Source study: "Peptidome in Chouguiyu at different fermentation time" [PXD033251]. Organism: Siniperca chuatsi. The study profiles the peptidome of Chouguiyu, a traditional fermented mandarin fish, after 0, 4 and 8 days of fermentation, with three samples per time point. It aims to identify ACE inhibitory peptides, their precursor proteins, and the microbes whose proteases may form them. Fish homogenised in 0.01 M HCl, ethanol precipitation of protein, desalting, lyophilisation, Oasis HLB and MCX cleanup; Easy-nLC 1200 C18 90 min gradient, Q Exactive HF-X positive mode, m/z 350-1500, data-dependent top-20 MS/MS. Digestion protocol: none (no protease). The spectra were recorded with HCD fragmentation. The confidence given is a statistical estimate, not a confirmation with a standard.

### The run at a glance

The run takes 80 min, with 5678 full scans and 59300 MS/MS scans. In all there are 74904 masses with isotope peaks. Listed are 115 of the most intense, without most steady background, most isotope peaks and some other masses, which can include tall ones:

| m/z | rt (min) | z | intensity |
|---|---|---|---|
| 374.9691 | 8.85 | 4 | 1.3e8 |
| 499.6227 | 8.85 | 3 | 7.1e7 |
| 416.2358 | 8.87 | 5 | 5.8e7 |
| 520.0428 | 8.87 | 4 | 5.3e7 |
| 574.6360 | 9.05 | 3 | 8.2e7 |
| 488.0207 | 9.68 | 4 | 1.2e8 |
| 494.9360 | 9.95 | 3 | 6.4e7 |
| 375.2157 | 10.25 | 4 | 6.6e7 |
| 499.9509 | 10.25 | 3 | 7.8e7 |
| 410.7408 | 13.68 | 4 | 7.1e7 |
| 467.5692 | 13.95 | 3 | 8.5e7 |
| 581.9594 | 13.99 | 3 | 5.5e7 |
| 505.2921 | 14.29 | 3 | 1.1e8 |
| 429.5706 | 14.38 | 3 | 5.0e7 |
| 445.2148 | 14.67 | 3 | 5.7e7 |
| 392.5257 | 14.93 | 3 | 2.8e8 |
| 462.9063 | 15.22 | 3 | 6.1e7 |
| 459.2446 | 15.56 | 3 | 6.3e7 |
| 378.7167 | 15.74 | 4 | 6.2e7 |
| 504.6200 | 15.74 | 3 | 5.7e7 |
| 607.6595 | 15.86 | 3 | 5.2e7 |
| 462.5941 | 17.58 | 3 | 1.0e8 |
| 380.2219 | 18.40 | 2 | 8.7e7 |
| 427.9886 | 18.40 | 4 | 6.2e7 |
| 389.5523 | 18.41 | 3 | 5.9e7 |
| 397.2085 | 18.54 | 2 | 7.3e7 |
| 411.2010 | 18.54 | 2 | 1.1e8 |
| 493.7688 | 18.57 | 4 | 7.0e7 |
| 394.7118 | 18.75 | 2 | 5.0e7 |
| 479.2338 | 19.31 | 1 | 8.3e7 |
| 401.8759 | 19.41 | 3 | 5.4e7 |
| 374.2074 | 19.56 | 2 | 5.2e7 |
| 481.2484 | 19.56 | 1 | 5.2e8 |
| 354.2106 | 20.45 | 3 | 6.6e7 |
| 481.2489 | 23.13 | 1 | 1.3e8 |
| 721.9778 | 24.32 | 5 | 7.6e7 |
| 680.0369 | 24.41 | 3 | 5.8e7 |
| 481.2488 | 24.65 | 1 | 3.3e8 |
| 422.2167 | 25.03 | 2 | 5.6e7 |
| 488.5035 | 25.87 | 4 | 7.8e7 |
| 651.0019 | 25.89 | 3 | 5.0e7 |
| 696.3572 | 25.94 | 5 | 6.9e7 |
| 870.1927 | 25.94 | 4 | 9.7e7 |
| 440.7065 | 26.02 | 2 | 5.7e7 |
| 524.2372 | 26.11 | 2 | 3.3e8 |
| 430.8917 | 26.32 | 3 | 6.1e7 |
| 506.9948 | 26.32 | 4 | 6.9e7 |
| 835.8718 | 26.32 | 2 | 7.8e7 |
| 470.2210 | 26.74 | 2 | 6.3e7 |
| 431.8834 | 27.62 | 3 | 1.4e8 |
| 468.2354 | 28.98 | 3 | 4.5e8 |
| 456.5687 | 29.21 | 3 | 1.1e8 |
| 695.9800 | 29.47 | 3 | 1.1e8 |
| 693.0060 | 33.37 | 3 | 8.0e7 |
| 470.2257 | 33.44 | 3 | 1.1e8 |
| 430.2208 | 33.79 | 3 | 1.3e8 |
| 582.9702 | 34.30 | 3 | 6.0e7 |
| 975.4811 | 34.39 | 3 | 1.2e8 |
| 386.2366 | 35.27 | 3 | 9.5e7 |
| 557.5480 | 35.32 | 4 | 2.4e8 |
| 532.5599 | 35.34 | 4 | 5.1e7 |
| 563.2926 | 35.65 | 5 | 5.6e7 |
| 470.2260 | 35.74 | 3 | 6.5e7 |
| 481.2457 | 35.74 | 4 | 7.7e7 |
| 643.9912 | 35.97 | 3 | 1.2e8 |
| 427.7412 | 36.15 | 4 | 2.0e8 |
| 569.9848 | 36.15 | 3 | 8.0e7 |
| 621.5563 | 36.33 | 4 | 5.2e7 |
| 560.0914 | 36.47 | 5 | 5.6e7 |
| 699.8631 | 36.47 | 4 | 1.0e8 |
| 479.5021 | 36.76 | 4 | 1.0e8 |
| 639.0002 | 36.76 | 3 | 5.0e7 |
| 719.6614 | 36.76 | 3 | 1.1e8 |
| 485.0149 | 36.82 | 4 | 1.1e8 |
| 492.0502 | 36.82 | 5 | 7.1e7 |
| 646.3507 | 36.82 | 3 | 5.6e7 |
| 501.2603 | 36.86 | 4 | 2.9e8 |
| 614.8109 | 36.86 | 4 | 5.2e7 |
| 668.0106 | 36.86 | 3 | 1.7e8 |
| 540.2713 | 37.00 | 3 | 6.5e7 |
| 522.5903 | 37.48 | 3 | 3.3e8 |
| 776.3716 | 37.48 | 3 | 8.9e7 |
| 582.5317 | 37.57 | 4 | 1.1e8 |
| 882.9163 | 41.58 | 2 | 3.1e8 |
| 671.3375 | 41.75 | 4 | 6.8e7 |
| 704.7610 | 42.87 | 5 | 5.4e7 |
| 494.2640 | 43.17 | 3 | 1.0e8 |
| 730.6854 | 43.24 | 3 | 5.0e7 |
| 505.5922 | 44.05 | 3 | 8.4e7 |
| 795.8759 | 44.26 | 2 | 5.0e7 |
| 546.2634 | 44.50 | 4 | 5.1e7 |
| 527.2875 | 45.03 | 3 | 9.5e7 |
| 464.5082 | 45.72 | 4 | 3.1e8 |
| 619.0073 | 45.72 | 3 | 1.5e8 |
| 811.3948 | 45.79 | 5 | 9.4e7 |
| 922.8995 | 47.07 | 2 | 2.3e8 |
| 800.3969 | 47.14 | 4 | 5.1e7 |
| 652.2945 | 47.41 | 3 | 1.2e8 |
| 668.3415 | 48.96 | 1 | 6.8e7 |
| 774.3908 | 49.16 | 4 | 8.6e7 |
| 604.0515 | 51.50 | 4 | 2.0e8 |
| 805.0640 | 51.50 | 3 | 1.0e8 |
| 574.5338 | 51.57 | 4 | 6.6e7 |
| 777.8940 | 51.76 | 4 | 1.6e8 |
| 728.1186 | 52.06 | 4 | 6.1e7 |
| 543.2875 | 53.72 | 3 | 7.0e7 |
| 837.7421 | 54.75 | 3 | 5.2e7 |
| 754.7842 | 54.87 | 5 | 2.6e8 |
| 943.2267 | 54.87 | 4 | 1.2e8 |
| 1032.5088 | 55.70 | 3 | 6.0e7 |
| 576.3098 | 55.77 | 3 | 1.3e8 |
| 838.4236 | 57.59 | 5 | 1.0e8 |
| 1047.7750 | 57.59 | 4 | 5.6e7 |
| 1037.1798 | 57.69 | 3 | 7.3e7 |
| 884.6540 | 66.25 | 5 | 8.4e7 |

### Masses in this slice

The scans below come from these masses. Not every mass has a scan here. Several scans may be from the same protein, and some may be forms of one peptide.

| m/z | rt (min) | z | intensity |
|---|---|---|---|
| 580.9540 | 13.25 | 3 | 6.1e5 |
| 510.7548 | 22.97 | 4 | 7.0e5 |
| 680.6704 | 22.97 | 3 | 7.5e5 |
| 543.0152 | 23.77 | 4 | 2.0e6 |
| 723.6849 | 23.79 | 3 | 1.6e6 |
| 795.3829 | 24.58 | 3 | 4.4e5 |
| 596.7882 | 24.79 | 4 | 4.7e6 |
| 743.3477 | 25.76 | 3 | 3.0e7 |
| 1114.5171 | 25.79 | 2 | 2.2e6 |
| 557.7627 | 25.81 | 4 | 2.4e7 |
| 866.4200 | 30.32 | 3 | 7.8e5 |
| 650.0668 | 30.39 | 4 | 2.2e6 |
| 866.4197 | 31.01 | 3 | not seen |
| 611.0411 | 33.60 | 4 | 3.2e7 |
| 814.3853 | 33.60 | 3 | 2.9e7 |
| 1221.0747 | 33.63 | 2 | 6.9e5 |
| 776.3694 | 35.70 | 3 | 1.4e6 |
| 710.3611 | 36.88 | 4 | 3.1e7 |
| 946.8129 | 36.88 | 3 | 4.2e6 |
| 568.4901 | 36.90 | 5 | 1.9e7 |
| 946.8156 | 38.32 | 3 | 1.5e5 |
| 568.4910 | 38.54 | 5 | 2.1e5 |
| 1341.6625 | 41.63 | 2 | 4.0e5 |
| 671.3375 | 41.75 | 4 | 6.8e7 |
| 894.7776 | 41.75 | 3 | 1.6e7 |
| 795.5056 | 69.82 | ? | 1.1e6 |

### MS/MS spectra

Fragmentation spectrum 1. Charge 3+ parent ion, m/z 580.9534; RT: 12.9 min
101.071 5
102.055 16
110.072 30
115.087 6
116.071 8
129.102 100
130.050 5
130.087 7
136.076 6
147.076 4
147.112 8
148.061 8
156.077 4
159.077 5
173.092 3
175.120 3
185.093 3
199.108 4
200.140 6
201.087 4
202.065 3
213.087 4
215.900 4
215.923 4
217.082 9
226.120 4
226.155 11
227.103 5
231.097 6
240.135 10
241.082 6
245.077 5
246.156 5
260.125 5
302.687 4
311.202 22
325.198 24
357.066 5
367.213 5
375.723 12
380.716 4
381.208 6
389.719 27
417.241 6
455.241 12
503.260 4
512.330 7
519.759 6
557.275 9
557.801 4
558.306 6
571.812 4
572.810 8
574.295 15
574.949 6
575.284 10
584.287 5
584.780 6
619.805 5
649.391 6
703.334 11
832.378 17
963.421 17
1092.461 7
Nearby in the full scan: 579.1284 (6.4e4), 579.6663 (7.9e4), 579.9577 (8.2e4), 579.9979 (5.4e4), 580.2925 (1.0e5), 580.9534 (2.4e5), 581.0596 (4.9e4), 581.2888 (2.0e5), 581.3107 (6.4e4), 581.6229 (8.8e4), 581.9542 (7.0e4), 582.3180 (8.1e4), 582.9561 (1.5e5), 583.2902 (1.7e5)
Rank 1: RKVQHEMEEAQERA
Confidence: 99%
Annotated peaks:
101.071	immonium Q
102.055	immonium E
110.072	immonium H
246.156	y_2
325.198	b_5++
380.716	b_6-H2O++
381.208	b_6-NH3++
389.719	b_6++
455.241	b_7++
503.260	y_4
512.330	b_4
519.759	b_8++
557.275	y_5-NH3
574.295	y_5
574.949	parent-H2O+++
575.284	parent-NH3+++
584.287	b_9++
619.805	b_10++
649.391	b_5
703.334	y_6
832.378	y_7
963.421	y_8
1092.461	y_9

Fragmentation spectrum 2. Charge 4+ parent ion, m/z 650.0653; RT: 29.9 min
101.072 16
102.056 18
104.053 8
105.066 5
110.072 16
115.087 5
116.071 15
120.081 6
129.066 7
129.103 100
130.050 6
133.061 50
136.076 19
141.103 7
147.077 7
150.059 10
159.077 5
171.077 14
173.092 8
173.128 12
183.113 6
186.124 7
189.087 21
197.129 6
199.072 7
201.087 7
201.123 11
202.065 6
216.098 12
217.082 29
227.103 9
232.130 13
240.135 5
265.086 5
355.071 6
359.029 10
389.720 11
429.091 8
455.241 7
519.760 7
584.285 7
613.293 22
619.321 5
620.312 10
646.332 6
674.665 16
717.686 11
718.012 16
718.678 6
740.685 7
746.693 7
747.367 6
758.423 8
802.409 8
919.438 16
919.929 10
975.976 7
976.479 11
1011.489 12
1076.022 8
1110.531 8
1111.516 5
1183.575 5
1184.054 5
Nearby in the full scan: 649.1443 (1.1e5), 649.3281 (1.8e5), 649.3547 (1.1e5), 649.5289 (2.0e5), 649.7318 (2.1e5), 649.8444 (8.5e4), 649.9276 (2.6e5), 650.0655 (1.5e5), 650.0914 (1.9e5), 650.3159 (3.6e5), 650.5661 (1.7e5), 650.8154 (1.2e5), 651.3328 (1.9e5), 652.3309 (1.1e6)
Compared with scan 1, the neutral mass is about 856.39 Da heavier. Recurring here: that scan's b_6++, b_7++, b_8++ and b_9++.
Rank 1: RKVQHEMEEAQERADIAESQVN
Confidence: 99%
Annotated peaks:
101.072	immonium Q
102.056	immonium E
104.053	immonium M
110.072	immonium H
133.061	y_1
232.130	y_2
389.720	b_6++
455.241	b_7++
519.760	b_8++
584.285	b_9++
613.293	b_15+++
674.665	b_17+++
717.686	b_18+++
746.693	b_19+++
919.438	b_15++
975.976	b_16++
976.479	b_16++ M+1
1011.489	b_17++
1076.022	b_18++
1110.531	b_19-H2O++
1183.575	b_20++

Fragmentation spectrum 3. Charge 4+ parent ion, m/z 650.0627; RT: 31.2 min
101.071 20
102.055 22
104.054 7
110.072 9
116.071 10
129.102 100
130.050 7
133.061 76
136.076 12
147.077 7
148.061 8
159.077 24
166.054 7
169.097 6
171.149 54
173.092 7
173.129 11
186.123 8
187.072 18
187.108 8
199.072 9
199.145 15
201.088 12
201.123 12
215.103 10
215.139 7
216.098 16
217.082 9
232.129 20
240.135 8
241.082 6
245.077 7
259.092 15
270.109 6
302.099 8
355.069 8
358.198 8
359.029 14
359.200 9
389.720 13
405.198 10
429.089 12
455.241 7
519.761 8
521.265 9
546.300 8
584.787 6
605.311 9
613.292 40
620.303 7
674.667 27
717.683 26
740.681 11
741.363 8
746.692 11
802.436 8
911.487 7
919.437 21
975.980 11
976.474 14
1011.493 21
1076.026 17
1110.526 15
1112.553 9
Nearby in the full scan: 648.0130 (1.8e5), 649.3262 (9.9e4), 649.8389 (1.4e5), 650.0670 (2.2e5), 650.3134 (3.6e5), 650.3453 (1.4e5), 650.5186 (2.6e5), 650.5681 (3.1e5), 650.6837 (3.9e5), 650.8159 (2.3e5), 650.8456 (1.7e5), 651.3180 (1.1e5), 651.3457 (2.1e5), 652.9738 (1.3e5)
The same precursor as scan 2. The peaks in common include that scan's b_16++, b_17++, b_17+++, b_18++, b_18+++, b_19+++, y_1 and y_2.
Rank 1: RKVQHEMEEAQERADIAESQVN
Confidence: 90%
Annotated peaks:
101.071	immonium Q
102.055	immonium E
104.054	immonium M
110.072	immonium H
133.061	y_1
215.103	y_2-NH3
232.129	y_2
389.720	b_6++
455.241	b_7++
519.761	b_8++
613.292	b_15+++
674.667	b_17+++
717.683	b_18+++
746.692	b_19+++
919.437	b_15++
975.980	b_16++
976.474	b_16++ M+1
1011.493	b_17++
1076.026	b_18++
1110.526	b_19-H2O++

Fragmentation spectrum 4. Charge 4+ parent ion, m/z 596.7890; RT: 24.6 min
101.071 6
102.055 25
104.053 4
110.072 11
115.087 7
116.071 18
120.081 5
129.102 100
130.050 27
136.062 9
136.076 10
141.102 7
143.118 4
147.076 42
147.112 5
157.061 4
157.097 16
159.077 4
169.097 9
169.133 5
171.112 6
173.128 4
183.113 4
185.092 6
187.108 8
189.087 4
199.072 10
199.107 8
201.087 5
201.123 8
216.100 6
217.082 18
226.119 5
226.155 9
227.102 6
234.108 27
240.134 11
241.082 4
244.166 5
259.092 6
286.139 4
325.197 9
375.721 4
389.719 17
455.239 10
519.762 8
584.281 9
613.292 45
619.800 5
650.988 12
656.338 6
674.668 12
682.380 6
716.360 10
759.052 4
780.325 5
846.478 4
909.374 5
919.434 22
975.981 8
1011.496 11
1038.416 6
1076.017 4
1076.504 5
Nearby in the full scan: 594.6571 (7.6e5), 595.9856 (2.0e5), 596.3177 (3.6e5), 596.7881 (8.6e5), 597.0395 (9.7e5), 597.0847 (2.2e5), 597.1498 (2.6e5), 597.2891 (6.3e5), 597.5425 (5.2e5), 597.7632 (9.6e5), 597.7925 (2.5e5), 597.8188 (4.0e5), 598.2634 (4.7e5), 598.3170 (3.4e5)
Against scan 3, the neutral mass is about 213.09 Da lighter. Recurring here: scan 3's b_7++, b_8++, b_15++, b_15+++, b_16++, b_17++, b_17+++ and b_18++.
Rank 1: RKVQHEMEEAQERADIAESQ
Confidence: 99%
Annotated peaks:
101.071	immonium Q
102.055	immonium E
104.053	immonium M
110.072	immonium H
130.050	y_1-NH3
147.076	y_1
201.087	EA internal
216.100	y_2-H2O
217.082	y_2-NH3
234.108	y_2
241.082	EE-H2O internal
259.092	EE internal
325.197	b_5++
389.719	b_6++
455.239	b_7++
519.762	b_8++
584.281	b_9++
613.292	b_15+++
619.800	b_10++
650.988	b_16+++
674.668	b_17+++
919.434	b_15++
975.981	b_16++
1011.496	b_17++
1076.017	b_18++

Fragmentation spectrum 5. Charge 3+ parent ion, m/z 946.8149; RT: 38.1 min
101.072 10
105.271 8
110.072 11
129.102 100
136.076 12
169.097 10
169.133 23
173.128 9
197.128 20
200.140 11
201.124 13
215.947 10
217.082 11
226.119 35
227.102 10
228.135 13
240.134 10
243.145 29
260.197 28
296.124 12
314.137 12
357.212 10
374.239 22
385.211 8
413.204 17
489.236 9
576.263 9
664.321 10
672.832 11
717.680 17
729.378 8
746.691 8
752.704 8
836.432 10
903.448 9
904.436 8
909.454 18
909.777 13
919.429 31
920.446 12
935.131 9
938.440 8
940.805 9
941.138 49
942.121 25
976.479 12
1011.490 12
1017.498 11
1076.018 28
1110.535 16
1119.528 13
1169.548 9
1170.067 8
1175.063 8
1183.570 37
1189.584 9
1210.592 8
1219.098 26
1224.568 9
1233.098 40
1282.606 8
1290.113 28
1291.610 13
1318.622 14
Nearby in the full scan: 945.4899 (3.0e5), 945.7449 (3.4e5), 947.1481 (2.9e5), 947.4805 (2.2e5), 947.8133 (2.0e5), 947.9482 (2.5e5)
Against scan 2, the neutral mass is about 241.19 Da heavier. The peaks in common include scan 2's b_15++, b_17++, b_18++ and b_20++.
Rank 1: RKVQHEMEEAQERADIAESQVNKL
Confidence: 90%
Annotated peaks:
101.072	immonium Q
110.072	immonium H
260.197	y_2
357.212	y_3-NH3
374.239	y_3
836.432	y_15++
919.429	b_15++
940.805	parent-H2O+++
941.138	parent-NH3+++
1011.490	b_17++
1076.018	b_18++
1110.535	b_19-H2O++
1119.528	b_19++
1175.063	b_20-NH3++
1183.570	b_20++
1224.568	b_21-NH3++
1233.098	b_21++
1290.113	b_22++

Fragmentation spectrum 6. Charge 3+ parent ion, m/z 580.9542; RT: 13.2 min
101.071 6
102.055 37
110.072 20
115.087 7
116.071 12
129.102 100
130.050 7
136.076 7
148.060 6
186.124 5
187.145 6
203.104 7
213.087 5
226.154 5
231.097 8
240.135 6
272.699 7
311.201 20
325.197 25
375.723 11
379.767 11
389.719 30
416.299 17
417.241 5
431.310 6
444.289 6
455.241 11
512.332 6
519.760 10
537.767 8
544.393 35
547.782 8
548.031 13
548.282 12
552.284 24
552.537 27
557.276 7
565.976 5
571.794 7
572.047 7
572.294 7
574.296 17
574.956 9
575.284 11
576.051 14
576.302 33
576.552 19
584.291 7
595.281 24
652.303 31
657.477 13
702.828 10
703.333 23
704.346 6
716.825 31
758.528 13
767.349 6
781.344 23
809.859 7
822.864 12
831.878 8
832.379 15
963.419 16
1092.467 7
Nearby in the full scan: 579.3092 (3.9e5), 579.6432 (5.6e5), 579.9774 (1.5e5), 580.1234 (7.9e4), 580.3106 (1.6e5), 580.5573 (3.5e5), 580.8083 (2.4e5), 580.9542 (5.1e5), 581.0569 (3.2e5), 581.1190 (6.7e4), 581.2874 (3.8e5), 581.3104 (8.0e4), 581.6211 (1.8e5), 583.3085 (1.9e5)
The same precursor as scan 1 and at about the same time. The peaks in common include scan 1's b_7++, b_8++, b_9++, y_5, y_6, y_7, y_8 and y_9.
Rank 1: RKVQHEMEEAQERA
Confidence: 90%
Annotated peaks:
101.071	immonium Q
102.055	immonium E
110.072	immonium H
325.197	b_5++
389.719	b_6++
455.241	b_7++
512.332	b_4
519.760	b_8++
557.276	y_5-NH3
574.296	y_5
574.956	parent-H2O+++
575.284	parent-NH3+++
584.291	b_9++
703.333	y_6
832.379	y_7
963.419	y_8
1092.467	y_9

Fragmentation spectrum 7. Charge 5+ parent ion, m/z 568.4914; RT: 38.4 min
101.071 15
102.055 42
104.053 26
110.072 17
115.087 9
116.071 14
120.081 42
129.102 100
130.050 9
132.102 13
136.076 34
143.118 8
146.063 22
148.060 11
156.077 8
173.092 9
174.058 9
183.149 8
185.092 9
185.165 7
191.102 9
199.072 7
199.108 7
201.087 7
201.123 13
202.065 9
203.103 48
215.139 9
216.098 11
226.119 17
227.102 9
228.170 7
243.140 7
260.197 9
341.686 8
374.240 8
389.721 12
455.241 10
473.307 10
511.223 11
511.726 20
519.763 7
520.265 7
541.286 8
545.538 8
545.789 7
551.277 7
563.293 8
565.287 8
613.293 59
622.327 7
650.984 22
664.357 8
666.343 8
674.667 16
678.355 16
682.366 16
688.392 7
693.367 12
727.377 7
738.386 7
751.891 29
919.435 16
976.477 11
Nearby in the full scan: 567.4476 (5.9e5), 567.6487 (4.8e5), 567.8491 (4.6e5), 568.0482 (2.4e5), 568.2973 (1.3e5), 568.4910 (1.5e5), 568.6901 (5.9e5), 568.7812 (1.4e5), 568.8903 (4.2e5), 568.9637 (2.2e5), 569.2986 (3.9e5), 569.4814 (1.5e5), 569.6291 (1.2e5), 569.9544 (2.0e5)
Same neutral mass as scan 5, at another charge and at about the same time. Recurring here: scan 5's b_15++, y_2 and y_3.
Rank 1: RKVQHEMEEAQERADIAESQVNKL
Confidence: 99%
Annotated peaks:
101.071	immonium Q
102.055	immonium E
104.053	immonium M
110.072	immonium H
132.102	y_1
260.197	y_2
374.240	y_3
389.721	b_6++
455.241	b_7++
473.307	y_4
519.763	b_8++
520.265	b_8++ M+1
551.277	b_13+++
613.293	b_15+++
650.984	b_16+++
674.667	b_17+++
688.392	y_6
919.435	b_15++

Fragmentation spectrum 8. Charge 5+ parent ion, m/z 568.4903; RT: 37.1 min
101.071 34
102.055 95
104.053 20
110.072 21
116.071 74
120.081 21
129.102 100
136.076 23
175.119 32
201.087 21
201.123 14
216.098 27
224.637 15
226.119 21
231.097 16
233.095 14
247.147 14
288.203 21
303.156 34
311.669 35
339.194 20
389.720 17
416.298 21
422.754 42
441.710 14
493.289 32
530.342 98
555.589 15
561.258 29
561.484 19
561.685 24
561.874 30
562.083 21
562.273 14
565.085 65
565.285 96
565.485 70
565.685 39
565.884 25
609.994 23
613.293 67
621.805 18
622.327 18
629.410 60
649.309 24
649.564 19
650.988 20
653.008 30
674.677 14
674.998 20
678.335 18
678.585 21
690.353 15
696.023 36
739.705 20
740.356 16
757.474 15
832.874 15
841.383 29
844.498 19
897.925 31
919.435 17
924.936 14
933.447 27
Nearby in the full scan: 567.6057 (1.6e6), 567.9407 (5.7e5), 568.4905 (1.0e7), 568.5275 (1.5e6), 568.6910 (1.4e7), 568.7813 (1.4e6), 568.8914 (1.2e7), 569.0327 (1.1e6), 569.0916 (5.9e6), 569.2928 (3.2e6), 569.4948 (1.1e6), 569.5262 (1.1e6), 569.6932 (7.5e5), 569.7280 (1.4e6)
Rank 1: KVQHEMEEAQERADIAESQVNKLR
Confidence: 99%
Annotated peaks:
101.071	immonium Q
102.055	immonium E
104.053	immonium M
110.072	immonium H
175.119	y_1
201.087	EA internal
216.098	SQ internal
247.147	b_4++
288.203	y_2
303.156	b_5-NH3++
311.669	b_5++
416.298	y_3
422.754	y_7++
441.710	b_7++
493.289	b_4
530.342	y_4
561.258	b_14+++
565.085	parent-NH3^5
565.285	parent-NH3^5 M+1
565.485	parent-NH3^5 M+2
565.685	parent-NH3^5 M+3
609.994	y_16+++
622.327	b_5
629.410	y_5
653.008	y_17+++
696.023	y_18+++
739.705	y_19+++
757.474	y_6
832.874	b_14-NH3++
841.383	b_14++
844.498	y_7
897.925	b_15++
924.936	b_16-NH3++
933.447	b_16++

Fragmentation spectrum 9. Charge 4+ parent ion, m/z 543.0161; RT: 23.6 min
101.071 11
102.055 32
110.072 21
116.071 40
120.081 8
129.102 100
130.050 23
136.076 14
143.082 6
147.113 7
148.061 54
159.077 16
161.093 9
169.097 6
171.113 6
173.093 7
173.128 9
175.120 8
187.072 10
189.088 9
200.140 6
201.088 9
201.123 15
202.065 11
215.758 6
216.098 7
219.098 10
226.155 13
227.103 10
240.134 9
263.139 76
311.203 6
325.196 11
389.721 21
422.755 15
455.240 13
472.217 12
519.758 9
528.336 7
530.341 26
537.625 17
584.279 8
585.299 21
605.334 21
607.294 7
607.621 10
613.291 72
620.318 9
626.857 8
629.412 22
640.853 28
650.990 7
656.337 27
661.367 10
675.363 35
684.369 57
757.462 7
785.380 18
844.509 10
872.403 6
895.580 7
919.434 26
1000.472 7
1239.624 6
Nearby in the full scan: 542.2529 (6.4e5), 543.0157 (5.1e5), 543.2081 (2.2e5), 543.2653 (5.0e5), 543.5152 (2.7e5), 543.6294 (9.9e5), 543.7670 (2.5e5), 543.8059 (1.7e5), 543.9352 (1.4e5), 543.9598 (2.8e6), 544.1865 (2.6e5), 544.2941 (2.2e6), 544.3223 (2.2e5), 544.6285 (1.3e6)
Relative to scan 4, this peptide measures about 215.09 Da lighter. Shared peaks include that scan's b_5++, b_6++, b_7++, b_8++, b_9++, b_15++, b_15+++ and b_16+++.
Rank 1: RKVQHEMEEAQERADIAE
Confidence: 90%
Annotated peaks:
101.071	immonium Q
102.055	immonium E
110.072	immonium H
130.050	y_1-H2O
148.061	y_1
201.088	y_2-H2O
219.098	y_2
325.196	b_5++
389.721	b_6++
455.240	b_7++
472.217	ERAD internal
519.758	b_8++
584.279	b_9++
613.291	b_15+++
650.990	b_16+++
656.337	y_6-H2O
785.380	y_7-H2O
919.434	b_15++

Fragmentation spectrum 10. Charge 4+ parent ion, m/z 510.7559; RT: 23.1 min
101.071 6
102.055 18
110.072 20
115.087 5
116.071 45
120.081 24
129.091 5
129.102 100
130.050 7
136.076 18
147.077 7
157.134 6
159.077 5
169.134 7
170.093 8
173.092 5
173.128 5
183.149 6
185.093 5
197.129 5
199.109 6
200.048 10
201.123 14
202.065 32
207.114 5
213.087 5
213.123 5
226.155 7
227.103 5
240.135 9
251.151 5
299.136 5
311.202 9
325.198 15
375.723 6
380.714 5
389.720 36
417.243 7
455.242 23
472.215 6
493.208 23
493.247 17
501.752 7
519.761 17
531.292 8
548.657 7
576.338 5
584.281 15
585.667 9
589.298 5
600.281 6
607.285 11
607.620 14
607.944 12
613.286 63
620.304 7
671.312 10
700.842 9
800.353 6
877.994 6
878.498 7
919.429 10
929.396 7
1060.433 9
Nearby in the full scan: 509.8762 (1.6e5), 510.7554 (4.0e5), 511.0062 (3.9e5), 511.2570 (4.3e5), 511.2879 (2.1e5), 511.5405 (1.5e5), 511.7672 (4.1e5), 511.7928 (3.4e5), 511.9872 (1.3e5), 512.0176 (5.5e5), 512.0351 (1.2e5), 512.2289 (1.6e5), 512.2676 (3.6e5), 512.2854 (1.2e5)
Relative to scan 9, the neutral mass is about 129.04 Da lighter. The peaks in common include that scan's b_5++, b_6++, b_7++, b_8++, b_9++, b_15++ and b_15+++.
Rank 1: RKVQHEMEEAQERADIA
Confidence: 90%
Annotated peaks:
101.071	immonium Q
102.055	immonium E
110.072	immonium H
325.198	b_5++
380.714	b_6-H2O++
389.720	b_6++
455.242	b_7++
472.215	ERAD internal
501.752	y_9++
519.761	b_8++
584.281	b_9++
613.286	b_15+++
919.429	b_15++

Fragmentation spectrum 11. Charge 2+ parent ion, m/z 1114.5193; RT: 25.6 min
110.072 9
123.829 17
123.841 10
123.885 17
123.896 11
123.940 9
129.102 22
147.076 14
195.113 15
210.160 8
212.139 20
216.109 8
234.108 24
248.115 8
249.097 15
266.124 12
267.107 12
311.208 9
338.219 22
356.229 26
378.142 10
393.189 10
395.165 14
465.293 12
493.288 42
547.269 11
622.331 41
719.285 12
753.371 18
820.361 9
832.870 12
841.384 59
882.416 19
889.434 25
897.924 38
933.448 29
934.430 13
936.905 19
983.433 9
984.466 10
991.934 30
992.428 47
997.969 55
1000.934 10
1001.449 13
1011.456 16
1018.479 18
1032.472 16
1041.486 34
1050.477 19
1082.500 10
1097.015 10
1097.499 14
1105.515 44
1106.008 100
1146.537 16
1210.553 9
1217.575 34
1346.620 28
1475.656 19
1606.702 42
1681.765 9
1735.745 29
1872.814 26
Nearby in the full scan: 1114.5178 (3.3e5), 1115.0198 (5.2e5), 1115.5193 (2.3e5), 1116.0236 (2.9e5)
Relative to scan 4, the neutral mass is about 156.10 Da lighter. The peaks in common include that scan's y_1 and y_2. Moved by the same mass, divided by the ion's charge: that scan's b_15++ to 841.384 (b_14++ here), b_16++ to 897.924 (b_15++ here), b_17++ to 933.448 (b_16++ here), b_18++ to 997.969 (b_17++ here).
Rank 1: KVQHEMEEAQERADIAESQ
Confidence: 99%
Annotated peaks:
110.072	immonium H
147.076	y_1
210.160	b_2-H2O
234.108	y_2
249.097	HE-H2O internal
266.124	QH internal
267.107	HE internal
338.219	b_3-H2O
356.229	b_3
395.165	QHE internal
465.293	a_4
493.288	b_4
547.269	y_5
622.331	b_5
753.371	b_6
832.870	b_14-NH3++
841.384	b_14++
882.416	b_7
889.434	y_8
897.924	b_15++
933.448	b_16++
936.905	y_16++
991.934	y_17-H2O++
992.428	y_17-NH3++
997.969	b_17++
1000.934	y_17++
1001.449	y_9-NH3
1011.456	b_8
1018.479	y_9
1032.472	b_18-H2O++
1041.486	b_18++
1050.477	y_18++
1082.500	b_9
1105.515	parent-H2O++
1106.008	parent-NH3++
1146.537	y_10
1210.553	b_10
1217.575	y_11
1346.620	y_12
1475.656	y_13
1606.702	y_14
1681.765	b_14
1735.745	y_15
1872.814	y_16

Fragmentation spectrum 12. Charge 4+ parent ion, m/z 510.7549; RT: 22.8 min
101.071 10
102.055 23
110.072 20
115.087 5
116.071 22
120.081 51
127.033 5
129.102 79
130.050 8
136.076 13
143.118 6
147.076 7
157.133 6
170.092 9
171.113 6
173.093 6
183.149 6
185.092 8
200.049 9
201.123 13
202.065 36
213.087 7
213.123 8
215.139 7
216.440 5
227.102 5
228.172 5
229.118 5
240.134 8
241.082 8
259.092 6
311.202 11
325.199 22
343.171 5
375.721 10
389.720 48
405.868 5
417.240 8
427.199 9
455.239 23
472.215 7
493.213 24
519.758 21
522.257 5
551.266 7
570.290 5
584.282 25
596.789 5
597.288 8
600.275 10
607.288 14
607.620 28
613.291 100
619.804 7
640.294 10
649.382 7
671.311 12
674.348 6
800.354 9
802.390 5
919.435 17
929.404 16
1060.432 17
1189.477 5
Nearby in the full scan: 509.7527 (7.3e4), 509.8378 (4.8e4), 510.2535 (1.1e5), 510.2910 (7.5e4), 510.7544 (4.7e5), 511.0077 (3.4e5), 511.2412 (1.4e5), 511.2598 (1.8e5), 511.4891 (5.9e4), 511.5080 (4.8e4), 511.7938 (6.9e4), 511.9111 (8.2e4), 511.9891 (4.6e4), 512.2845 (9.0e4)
The same precursor as scan 10 and at about the same time. The peaks in common include that scan's b_5++, b_6++, b_7++, b_8++, b_9++, b_15++ and b_15+++.
Rank 1: RKVQHEMEEAQERADIA
Confidence: 99%
Annotated peaks:
101.071	immonium Q
102.055	immonium E
110.072	immonium H
325.199	b_5++
343.171	RAD internal
389.720	b_6++
455.239	b_7++
472.215	ERAD internal
519.758	b_8++
551.266	b_13+++
584.282	b_9++
613.291	b_15+++
619.804	b_10++
649.382	b_5
674.348	y_6
919.435	b_15++

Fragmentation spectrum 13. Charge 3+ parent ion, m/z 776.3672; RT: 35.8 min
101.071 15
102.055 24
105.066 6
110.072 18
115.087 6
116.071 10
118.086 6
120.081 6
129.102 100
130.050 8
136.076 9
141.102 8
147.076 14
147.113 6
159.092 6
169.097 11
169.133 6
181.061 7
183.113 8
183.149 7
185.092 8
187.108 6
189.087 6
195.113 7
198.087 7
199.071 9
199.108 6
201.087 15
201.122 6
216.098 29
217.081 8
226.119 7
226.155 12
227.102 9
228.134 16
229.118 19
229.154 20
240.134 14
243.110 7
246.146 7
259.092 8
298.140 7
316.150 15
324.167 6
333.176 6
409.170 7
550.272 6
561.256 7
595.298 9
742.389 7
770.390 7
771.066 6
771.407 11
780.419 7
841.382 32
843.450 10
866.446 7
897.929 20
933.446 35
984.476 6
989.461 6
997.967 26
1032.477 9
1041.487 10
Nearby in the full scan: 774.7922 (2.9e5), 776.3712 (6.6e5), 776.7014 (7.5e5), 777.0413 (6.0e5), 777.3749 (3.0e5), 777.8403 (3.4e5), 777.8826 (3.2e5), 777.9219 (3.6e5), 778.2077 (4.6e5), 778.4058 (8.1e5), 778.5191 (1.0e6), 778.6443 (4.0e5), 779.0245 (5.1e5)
Relative to scan 11, this peptide measures about 99.06 Da heavier. Shared peaks include scan 11's b_14++, b_15++, b_16++, b_17++ and b_18++.
Rank 1: KVQHEMEEAQERADIAESQV
Confidence: 90%
Annotated peaks:
101.071	immonium Q
102.055	immonium E
110.072	immonium H
118.086	y_1
228.134	y_2-H2O
229.118	y_2-NH3
246.146	y_2
316.150	y_3-NH3
333.176	y_3
550.272	y_10-H2O++
841.382	b_14++
897.929	b_15++
933.446	b_16++
989.461	b_17-NH3++
997.967	b_17++
1032.477	b_18-H2O++
1041.487	b_18++

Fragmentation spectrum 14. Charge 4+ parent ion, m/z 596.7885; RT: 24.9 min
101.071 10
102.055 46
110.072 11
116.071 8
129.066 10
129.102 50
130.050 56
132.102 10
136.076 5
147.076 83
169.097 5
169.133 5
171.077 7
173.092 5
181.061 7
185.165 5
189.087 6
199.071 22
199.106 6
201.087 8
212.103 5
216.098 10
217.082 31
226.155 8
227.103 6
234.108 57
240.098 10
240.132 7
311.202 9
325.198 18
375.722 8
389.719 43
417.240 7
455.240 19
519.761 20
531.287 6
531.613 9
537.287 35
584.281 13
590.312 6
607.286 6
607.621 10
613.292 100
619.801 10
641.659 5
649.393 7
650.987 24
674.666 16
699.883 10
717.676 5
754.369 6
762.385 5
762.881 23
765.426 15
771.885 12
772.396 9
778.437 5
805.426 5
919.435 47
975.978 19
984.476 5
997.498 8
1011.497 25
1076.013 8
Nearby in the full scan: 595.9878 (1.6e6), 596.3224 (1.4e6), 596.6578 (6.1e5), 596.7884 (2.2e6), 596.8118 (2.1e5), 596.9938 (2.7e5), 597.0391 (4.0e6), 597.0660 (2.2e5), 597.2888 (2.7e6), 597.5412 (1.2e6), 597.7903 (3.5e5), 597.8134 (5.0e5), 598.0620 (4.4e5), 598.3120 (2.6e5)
The same precursor as scan 4 and at about the same time. Shared peaks include scan 4's b_15+++, b_16++, b_16+++, b_17++, b_17+++, b_18++, y_1 and y_2.
Rank 1: RKVQHEMEEAQERADIAESQ
Confidence: 99%
Annotated peaks:
101.071	immonium Q
102.055	immonium E
110.072	immonium H
129.066	y_1-H2O
130.050	y_1-NH3
147.076	y_1
173.092	EA-CO internal
201.087	EA internal
216.098	y_2-H2O
217.082	y_2-NH3
234.108	y_2
325.198	b_5++
389.719	b_6++
455.240	b_7++
519.761	b_8++
584.281	b_9++
613.292	b_15+++
619.801	b_10++
649.393	b_5
650.987	b_16+++
674.666	b_17+++
717.676	b_18+++
778.437	b_6
919.435	b_15++
975.978	b_16++
1011.497	b_17++
1076.013	b_18++

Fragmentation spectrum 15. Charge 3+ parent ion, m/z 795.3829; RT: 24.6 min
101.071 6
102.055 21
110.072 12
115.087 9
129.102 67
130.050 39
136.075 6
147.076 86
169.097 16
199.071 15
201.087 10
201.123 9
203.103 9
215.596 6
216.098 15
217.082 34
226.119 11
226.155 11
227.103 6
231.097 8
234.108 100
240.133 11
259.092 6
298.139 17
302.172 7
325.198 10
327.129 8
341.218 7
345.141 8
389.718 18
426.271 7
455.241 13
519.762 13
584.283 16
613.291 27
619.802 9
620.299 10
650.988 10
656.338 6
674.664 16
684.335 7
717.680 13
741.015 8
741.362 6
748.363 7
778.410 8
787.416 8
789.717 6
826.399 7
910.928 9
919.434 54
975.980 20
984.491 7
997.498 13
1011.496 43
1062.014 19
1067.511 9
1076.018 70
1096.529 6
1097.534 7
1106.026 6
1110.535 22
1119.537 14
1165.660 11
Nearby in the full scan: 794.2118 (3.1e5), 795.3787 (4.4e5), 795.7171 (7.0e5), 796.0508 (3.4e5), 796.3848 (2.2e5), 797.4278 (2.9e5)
The same neutral mass as scan 4, in a different charge state and at about the same time. Shared peaks include that scan's b_9++, b_10++, b_15++, b_16++, b_17++, b_18++, y_1 and y_2.
Rank 1: RKVQHEMEEAQERADIAESQ
Confidence: 98%
Annotated peaks:
101.071	immonium Q
102.055	immonium E
110.072	immonium H
130.050	y_1-NH3
147.076	y_1
201.087	EA internal
216.098	y_2-H2O
217.082	y_2-NH3
231.097	EE-CO internal
234.108	y_2
259.092	EE internal
325.198	b_5++
345.141	y_3-H2O
389.718	b_6++
455.241	b_7++
519.762	b_8++
584.283	b_9++
619.802	b_10++
620.299	b_10++ M+1
826.399	b_13++
910.928	b_15-NH3++
919.434	b_15++
975.980	b_16++
1011.496	b_17++
1067.511	b_18-NH3++
1076.018	b_18++
1110.535	b_19-H2O++
1119.537	b_19++

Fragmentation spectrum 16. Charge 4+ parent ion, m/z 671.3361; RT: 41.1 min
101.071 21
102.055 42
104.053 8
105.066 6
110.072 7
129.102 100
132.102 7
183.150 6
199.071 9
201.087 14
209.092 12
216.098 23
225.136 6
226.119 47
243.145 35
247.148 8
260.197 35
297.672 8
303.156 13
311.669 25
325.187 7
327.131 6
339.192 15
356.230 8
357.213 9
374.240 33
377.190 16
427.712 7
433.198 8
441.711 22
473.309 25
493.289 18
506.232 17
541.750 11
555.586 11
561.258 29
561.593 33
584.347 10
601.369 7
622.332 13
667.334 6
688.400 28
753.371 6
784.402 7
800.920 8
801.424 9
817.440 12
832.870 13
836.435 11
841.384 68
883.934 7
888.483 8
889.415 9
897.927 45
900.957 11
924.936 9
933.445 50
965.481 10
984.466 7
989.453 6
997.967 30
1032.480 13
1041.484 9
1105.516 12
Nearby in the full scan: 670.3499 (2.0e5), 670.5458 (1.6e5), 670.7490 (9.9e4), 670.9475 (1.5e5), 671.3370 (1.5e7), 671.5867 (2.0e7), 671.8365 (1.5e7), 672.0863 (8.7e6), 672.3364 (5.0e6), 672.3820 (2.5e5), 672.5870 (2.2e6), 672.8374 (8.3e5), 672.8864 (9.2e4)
Compared with scan 8, the neutral mass is about 156.10 Da lighter. Recurring here: scan 8's b_4++, b_5, b_5++, b_7++, b_14++, b_14+++, b_15++ and b_16++. Moved by the same mass: that scan's y_2 to 132.102 (y_1 here), y_3 to 260.197 (y_2 here), y_4 to 374.240 (y_3 here), y_5 to 473.309 (y_4 here), y_6 to 601.369 (y_5 here).
Rank 1: KVQHEMEEAQERADIAESQVNKL
Confidence: 99%
Annotated peaks:
101.071	immonium Q
102.055	immonium E
104.053	immonium M
110.072	immonium H
132.102	y_1
201.087	EA internal
216.098	SQ internal
243.145	NK internal
247.148	b_4++
260.197	y_2
303.156	b_5-NH3++
311.669	b_5++
356.230	b_3
357.213	y_3-NH3
374.240	y_3
377.190	b_6++
433.198	b_7-NH3++
441.711	b_7++
473.309	y_4
493.289	b_4
506.232	b_8++
541.750	b_9++
561.258	b_14+++
561.593	b_14+++ M+1
584.347	y_5-NH3
601.369	y_5
622.332	b_5
688.400	y_6
753.371	b_6
800.920	y_14++
801.424	y_14++ M+1
817.440	y_7
832.870	b_14-NH3++
836.435	y_15++
841.384	b_14++
888.483	y_8
889.415	b_15-NH3++
897.927	b_15++
900.957	y_16++
924.936	b_16-NH3++
933.445	b_16++
965.481	y_17++
989.453	b_17-NH3++
997.967	b_17++
1032.480	b_18-H2O++
1041.484	b_18++
1105.516	b_19++

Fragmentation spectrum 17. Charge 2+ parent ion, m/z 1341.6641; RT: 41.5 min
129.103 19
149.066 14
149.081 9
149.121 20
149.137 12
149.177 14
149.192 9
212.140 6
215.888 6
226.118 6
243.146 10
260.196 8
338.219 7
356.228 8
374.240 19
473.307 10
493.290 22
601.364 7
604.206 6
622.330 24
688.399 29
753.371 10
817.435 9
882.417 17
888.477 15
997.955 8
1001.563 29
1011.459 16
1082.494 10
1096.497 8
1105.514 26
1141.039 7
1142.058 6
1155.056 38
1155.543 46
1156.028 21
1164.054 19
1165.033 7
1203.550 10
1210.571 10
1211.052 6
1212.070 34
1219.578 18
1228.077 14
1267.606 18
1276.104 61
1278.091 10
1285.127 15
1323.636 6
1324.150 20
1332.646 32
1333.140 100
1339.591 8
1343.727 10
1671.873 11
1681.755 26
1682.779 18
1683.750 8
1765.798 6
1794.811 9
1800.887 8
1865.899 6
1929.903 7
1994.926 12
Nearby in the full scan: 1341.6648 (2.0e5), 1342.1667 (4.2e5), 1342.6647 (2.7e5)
Same neutral mass as scan 16, in a different charge state and at about the same time. Shared peaks include scan 16's b_19++, y_2, y_3, y_4, y_5, y_6, y_7 and y_8.
Rank 1: KVQHEMEEAQERADIAESQVNKL
Confidence: 99%
Annotated peaks:
243.146	NK internal
260.196	y_2
338.219	b_3-H2O
356.228	b_3
374.240	y_3
473.307	y_4
493.290	b_4
601.364	y_5
622.330	b_5
688.399	y_6
753.371	b_6
817.435	y_7
882.417	b_7
888.477	y_8
997.955	b_17++
1001.563	y_9
1011.459	b_8
1082.494	b_9
1096.497	b_19-H2O++
1105.514	b_19++
1155.056	b_20++
1155.543	y_20-NH3++
1164.054	y_20++
1203.550	b_21-NH3++
1210.571	b_10
1212.070	b_21++
1219.578	y_21-NH3++
1228.077	y_21++
1267.606	b_22-NH3++
1276.104	b_22++
1332.646	parent-H2O++
1333.140	parent-NH3++
1339.591	b_11
1343.727	y_12
1671.873	y_15
1681.755	b_14
1800.887	y_16
1865.899	b_16
1994.926	b_17

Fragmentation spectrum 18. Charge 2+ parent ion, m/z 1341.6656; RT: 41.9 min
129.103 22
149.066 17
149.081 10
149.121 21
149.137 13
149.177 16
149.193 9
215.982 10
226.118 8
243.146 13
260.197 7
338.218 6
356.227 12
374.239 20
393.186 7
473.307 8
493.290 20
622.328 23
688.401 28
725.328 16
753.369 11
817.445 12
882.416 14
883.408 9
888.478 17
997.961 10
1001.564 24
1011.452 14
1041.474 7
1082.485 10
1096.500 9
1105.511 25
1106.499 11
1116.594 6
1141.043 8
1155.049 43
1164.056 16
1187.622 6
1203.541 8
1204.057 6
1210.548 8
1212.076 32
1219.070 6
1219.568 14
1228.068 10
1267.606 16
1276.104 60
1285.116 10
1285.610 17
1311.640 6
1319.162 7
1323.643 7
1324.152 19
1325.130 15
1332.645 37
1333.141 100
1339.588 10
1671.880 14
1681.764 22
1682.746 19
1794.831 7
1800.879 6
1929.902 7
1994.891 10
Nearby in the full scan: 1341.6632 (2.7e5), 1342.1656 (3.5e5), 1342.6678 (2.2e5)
The same neutral mass as scan 16, at another charge. The peaks in common include scan 16's b_18++, b_19++, y_2, y_3, y_4, y_6, y_7 and y_8.
Rank 1: KVQHEMEEAQERADIAESQVNKL
Confidence: 99%
Annotated peaks:
243.146	NK internal
260.197	y_2
338.218	b_3-H2O
356.227	b_3
374.239	y_3
473.307	y_4
493.290	b_4
622.328	b_5
688.401	y_6
753.369	b_6
817.445	y_7
882.416	b_7
888.478	y_8
997.961	b_17++
1001.564	y_9
1011.452	b_8
1041.474	b_18++
1082.485	b_9
1096.500	b_19-H2O++
1105.511	b_19++
1116.594	y_10
1155.049	b_20++
1164.056	y_20++
1187.622	y_11
1203.541	b_21-NH3++
1210.548	b_10
1212.076	b_21++
1219.070	y_21-H2O++
1219.568	y_21-NH3++
1228.068	y_21++
1267.606	b_22-NH3++
1276.104	b_22++
1332.645	parent-H2O++
1333.141	parent-NH3++
1339.588	b_11
1671.880	y_15
1681.764	b_14
1794.831	b_15
1800.879	y_16
1994.891	b_17

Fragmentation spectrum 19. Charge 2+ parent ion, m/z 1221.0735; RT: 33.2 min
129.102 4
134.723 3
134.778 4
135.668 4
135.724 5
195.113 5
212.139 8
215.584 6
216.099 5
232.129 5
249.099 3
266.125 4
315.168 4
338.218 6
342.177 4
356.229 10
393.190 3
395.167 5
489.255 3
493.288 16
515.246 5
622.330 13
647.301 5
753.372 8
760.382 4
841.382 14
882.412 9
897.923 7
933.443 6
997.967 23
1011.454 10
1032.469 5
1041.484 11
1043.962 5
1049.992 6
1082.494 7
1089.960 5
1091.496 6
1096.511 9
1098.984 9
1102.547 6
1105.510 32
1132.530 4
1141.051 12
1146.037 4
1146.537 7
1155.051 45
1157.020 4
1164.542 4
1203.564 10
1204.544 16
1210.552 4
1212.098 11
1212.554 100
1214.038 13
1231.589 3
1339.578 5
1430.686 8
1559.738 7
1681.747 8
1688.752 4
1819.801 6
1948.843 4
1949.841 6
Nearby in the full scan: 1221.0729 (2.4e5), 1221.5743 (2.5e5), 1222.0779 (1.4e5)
Compared with scan 13, the neutral mass is about 114.05 Da heavier. Shared peaks include that scan's b_14++, b_15++, b_16++, b_17++ and b_18++.
Rank 1: KVQHEMEEAQERADIAESQVN
Confidence: 99%
Annotated peaks:
216.099	SQ internal
232.129	y_2
266.125	QH internal
315.168	SQV internal
338.218	b_3-H2O
342.177	y_3-H2O
356.229	b_3
395.167	QHE internal
493.288	b_4
622.330	b_5
647.301	y_6
753.372	b_6
760.382	y_7
841.382	b_14++
882.412	b_7
897.923	b_15++
933.443	b_16++
997.967	b_17++
1011.454	b_8
1032.469	b_18-H2O++
1041.484	b_18++
1082.494	b_9
1096.511	b_19-H2O++
1098.984	y_19-NH3++
1102.547	y_10
1105.510	b_19++
1146.037	b_20-H2O++
1146.537	b_20-NH3++
1155.051	b_20++
1157.020	y_20++
1210.552	b_10
1212.554	parent-NH3++
1231.589	y_11
1339.578	b_11
1430.686	y_13
1559.738	y_14
1681.747	b_14
1819.801	y_16
1948.843	y_17
1949.841	y_17 M+1

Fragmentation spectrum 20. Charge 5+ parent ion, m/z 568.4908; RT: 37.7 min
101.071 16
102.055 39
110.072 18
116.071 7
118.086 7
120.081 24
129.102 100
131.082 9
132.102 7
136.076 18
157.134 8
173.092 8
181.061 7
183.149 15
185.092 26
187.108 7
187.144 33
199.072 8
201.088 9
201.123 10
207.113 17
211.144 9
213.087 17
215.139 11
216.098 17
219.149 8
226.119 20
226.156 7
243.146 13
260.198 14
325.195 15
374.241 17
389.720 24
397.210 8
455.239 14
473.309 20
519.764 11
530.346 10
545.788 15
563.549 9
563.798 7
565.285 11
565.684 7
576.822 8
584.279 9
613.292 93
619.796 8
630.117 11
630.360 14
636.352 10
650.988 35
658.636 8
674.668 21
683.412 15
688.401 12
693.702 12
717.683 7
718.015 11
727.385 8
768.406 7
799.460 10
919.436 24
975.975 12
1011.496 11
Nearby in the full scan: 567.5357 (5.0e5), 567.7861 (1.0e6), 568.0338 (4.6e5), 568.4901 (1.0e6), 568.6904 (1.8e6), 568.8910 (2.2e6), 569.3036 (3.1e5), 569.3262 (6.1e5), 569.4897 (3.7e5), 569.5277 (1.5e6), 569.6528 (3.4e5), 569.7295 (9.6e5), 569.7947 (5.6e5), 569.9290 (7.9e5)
The same precursor as scan 7. The peaks in common include that scan's b_15+++, b_16+++, b_17+++, y_1, y_2, y_3, y_4 and y_6.
Rank 1: RKVQHEMEEAQERADIAESQVNKL
Confidence: 99%
Annotated peaks:
101.071	immonium Q
102.055	immonium E
110.072	immonium H
132.102	y_1
260.198	y_2
325.195	b_5++
374.241	y_3
389.720	b_6++
455.239	b_7++
473.309	y_4
519.764	b_8++
584.279	b_9++
613.292	b_15+++
619.796	b_10++
650.988	b_16+++
674.668	b_17+++
688.401	y_6
717.683	b_18+++
718.015	b_18+++ M+1
919.436	b_15++
975.975	b_16++
1011.496	b_17++

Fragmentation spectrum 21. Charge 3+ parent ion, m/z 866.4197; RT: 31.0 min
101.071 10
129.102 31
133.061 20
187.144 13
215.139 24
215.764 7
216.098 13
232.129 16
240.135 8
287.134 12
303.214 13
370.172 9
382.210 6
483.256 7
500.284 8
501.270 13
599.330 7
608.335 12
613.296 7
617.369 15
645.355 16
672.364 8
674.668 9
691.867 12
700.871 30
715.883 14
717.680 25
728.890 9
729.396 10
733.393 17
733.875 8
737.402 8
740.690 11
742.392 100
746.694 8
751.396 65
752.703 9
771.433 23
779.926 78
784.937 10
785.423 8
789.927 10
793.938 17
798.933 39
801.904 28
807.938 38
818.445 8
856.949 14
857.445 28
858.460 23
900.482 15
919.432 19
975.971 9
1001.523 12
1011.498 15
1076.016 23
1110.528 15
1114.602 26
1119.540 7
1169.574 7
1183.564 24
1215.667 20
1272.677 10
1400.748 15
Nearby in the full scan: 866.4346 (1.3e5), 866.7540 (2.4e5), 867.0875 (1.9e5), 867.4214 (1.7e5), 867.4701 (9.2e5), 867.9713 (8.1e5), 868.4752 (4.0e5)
The same neutral mass as scan 2, at another charge. Recurring here: that scan's b_15++, b_16++, b_17++, b_18++, b_20++, y_1 and y_2.
Rank 1: RKVQHEMEEAQERADIAESQVN
Confidence: 90%
Annotated peaks:
101.071	immonium Q
133.061	y_1
232.129	y_2
919.432	b_15++
975.971	b_16++
1011.498	b_17++
1076.016	b_18++
1110.528	b_19-H2O++
1119.540	b_19++
1183.564	b_20++

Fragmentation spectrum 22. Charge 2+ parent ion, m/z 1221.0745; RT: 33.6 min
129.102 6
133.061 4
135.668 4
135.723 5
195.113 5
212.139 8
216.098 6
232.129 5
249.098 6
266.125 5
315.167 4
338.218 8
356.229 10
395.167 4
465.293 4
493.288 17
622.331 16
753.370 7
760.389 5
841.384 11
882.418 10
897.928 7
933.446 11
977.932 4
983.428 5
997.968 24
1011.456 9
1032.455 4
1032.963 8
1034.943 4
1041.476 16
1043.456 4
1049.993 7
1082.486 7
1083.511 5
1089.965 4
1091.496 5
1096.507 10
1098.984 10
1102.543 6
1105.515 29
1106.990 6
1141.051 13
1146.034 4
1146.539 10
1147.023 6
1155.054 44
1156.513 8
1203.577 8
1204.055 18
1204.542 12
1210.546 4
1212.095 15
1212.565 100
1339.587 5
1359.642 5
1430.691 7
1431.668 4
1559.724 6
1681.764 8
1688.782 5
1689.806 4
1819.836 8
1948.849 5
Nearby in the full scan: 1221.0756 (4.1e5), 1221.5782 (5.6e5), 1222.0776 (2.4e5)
The same precursor as scan 19 and at about the same time. Shared peaks include scan 19's b_20++, y_2, y_7, y_10, y_13, y_14, y_16 and y_17.
Rank 1: KVQHEMEEAQERADIAESQVN
Confidence: 99%
Annotated peaks:
133.061	y_1
216.098	SQ internal
232.129	y_2
266.125	QH internal
315.167	SQV internal
338.218	b_3-H2O
356.229	b_3
395.167	QHE internal
465.293	a_4
493.288	b_4
622.331	b_5
753.370	b_6
760.389	y_7
841.384	b_14++
882.418	b_7
897.928	b_15++
933.446	b_16++
997.968	b_17++
1011.456	b_8
1032.963	b_18-NH3++
1034.943	y_18-NH3++
1041.476	b_18++
1043.456	y_18++
1082.486	b_9
1096.507	b_19-H2O++
1098.984	y_19-NH3++
1102.543	y_10
1105.515	b_19++
1146.034	b_20-H2O++
1146.539	b_20-NH3++
1155.054	b_20++
1210.546	b_10
1212.565	parent-NH3++
1339.587	b_11
1359.642	y_12
1430.691	y_13
1559.724	y_14
1681.764	b_14
1688.782	y_15
1819.836	y_16
1948.849	y_17

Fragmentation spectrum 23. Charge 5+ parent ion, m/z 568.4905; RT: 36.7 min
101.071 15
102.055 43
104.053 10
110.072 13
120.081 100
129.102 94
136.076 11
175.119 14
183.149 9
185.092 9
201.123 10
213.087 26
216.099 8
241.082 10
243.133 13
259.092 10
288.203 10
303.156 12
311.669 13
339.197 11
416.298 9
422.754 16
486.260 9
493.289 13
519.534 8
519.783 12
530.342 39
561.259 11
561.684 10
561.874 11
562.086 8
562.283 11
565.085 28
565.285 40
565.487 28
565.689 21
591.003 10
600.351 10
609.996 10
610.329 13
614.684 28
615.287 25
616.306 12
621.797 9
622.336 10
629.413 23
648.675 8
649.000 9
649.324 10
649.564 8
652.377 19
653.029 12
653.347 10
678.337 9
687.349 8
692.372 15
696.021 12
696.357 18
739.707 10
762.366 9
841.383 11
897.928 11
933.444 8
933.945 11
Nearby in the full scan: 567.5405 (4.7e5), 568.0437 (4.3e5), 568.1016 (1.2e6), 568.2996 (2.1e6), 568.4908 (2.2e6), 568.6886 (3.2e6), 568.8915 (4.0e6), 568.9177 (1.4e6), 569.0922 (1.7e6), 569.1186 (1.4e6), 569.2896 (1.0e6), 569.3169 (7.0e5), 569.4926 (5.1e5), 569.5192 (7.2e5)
Same precursor as scan 8 and at about the same time. The peaks in common include that scan's y_2, y_3, y_4, y_5, y_7++, y_16+++, y_18+++ and y_19+++.
Rank 1: KVQHEMEEAQERADIAESQVNKLR
Confidence: 99%
Annotated peaks:
101.071	immonium Q
102.055	immonium E
104.053	immonium M
110.072	immonium H
175.119	y_1
288.203	y_2
303.156	b_5-NH3++
311.669	b_5++
416.298	y_3
422.754	y_7++
493.289	b_4
530.342	y_4
561.259	b_14+++
565.085	parent-NH3^5
565.285	parent-NH3^5 M+1
565.487	parent-NH3^5 M+2
565.689	parent-NH3^5 M+3
609.996	y_16+++
610.329	y_16+++ M+1
622.336	b_5
629.413	y_5
696.021	y_18+++
696.357	y_18+++ M+1
739.707	y_19+++
841.383	b_14++
897.928	b_15++
933.444	b_16++
933.945	b_16++ M+1

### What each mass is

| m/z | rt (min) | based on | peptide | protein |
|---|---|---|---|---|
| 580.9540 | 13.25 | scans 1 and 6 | RKVQHEMEEAQERA | Fast skeletal muscle myosin heavy chain isoform 3 (G0YU50) |
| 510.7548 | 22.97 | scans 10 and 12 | RKVQHEMEEAQERADIA | Fast skeletal muscle myosin heavy chain isoform 3 (G0YU50) |
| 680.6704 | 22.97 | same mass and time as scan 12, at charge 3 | RKVQHEMEEAQERADIA | Fast skeletal muscle myosin heavy chain isoform 3 (G0YU50) |
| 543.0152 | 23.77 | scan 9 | RKVQHEMEEAQERADIAE | Fast skeletal muscle myosin heavy chain isoform 3 (G0YU50) |
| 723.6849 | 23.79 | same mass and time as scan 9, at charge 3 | RKVQHEMEEAQERADIAE | Fast skeletal muscle myosin heavy chain isoform 3 (G0YU50) |
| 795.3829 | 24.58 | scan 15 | RKVQHEMEEAQERADIAESQ | Fast skeletal muscle myosin heavy chain isoform 3 (G0YU50) |
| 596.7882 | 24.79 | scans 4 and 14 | RKVQHEMEEAQERADIAESQ | Fast skeletal muscle myosin heavy chain isoform 3 (G0YU50) |
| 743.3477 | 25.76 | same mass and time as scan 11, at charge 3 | KVQHEMEEAQERADIAESQ | Fast skeletal muscle myosin heavy chain isoform 3 (G0YU50) |
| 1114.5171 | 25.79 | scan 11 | KVQHEMEEAQERADIAESQ | Fast skeletal muscle myosin heavy chain isoform 3 (G0YU50) |
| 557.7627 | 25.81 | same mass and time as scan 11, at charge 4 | KVQHEMEEAQERADIAESQ | Fast skeletal muscle myosin heavy chain isoform 3 (G0YU50) |
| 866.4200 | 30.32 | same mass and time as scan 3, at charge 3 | RKVQHEMEEAQERADIAESQVN | Fast skeletal muscle myosin heavy chain isoform 3 (G0YU50) |
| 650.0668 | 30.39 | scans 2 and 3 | RKVQHEMEEAQERADIAESQVN | Fast skeletal muscle myosin heavy chain isoform 3 (G0YU50) |
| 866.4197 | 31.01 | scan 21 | RKVQHEMEEAQERADIAESQVN | Fast skeletal muscle myosin heavy chain isoform 3 (G0YU50) |
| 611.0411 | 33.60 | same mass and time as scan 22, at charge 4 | KVQHEMEEAQERADIAESQVN | Fast skeletal muscle myosin heavy chain isoform 3 (G0YU50) |
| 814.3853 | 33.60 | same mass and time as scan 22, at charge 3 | KVQHEMEEAQERADIAESQVN | Fast skeletal muscle myosin heavy chain isoform 3 (G0YU50) |
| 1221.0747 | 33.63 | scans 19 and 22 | KVQHEMEEAQERADIAESQVN | Fast skeletal muscle myosin heavy chain isoform 3 (G0YU50) |
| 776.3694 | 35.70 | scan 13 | KVQHEMEEAQERADIAESQV | Fast skeletal muscle myosin heavy chain isoform 3 (G0YU50) |
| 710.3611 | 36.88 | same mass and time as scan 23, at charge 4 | KVQHEMEEAQERADIAESQVNKLR | Fast skeletal muscle myosin heavy chain isoform 3 (G0YU50) |
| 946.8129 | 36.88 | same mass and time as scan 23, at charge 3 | KVQHEMEEAQERADIAESQVNKLR | Fast skeletal muscle myosin heavy chain isoform 3 (G0YU50) |
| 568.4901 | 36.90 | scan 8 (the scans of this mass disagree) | KVQHEMEEAQERADIAESQVNKLR | Fast skeletal muscle myosin heavy chain isoform 3 (G0YU50) |
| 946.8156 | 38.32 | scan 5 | RKVQHEMEEAQERADIAESQVNKL | Fast skeletal muscle myosin heavy chain isoform 3 (G0YU50) |
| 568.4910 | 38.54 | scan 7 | RKVQHEMEEAQERADIAESQVNKL | Fast skeletal muscle myosin heavy chain isoform 3 (G0YU50) |
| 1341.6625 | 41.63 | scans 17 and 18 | KVQHEMEEAQERADIAESQVNKL | Fast skeletal muscle myosin heavy chain isoform 3 (G0YU50) |
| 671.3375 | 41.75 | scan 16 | KVQHEMEEAQERADIAESQVNKL | Fast skeletal muscle myosin heavy chain isoform 3 (G0YU50) |
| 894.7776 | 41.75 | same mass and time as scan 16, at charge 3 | KVQHEMEEAQERADIAESQVNKL | Fast skeletal muscle myosin heavy chain isoform 3 (G0YU50) |
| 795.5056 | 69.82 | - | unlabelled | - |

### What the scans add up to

- Scans 1, 2, 3, 4, 5, 6, 7, 8, 9, 10, 11, 12, 13, 14, 15, 16, 17, 18, 19, 20, 21, 22 and 23: 11 peptides of Fast skeletal muscle myosin heavy chain isoform 3 (G0YU50, Siniperca chuatsi). These scans cover residues 1900-1924 of its 1937 residues.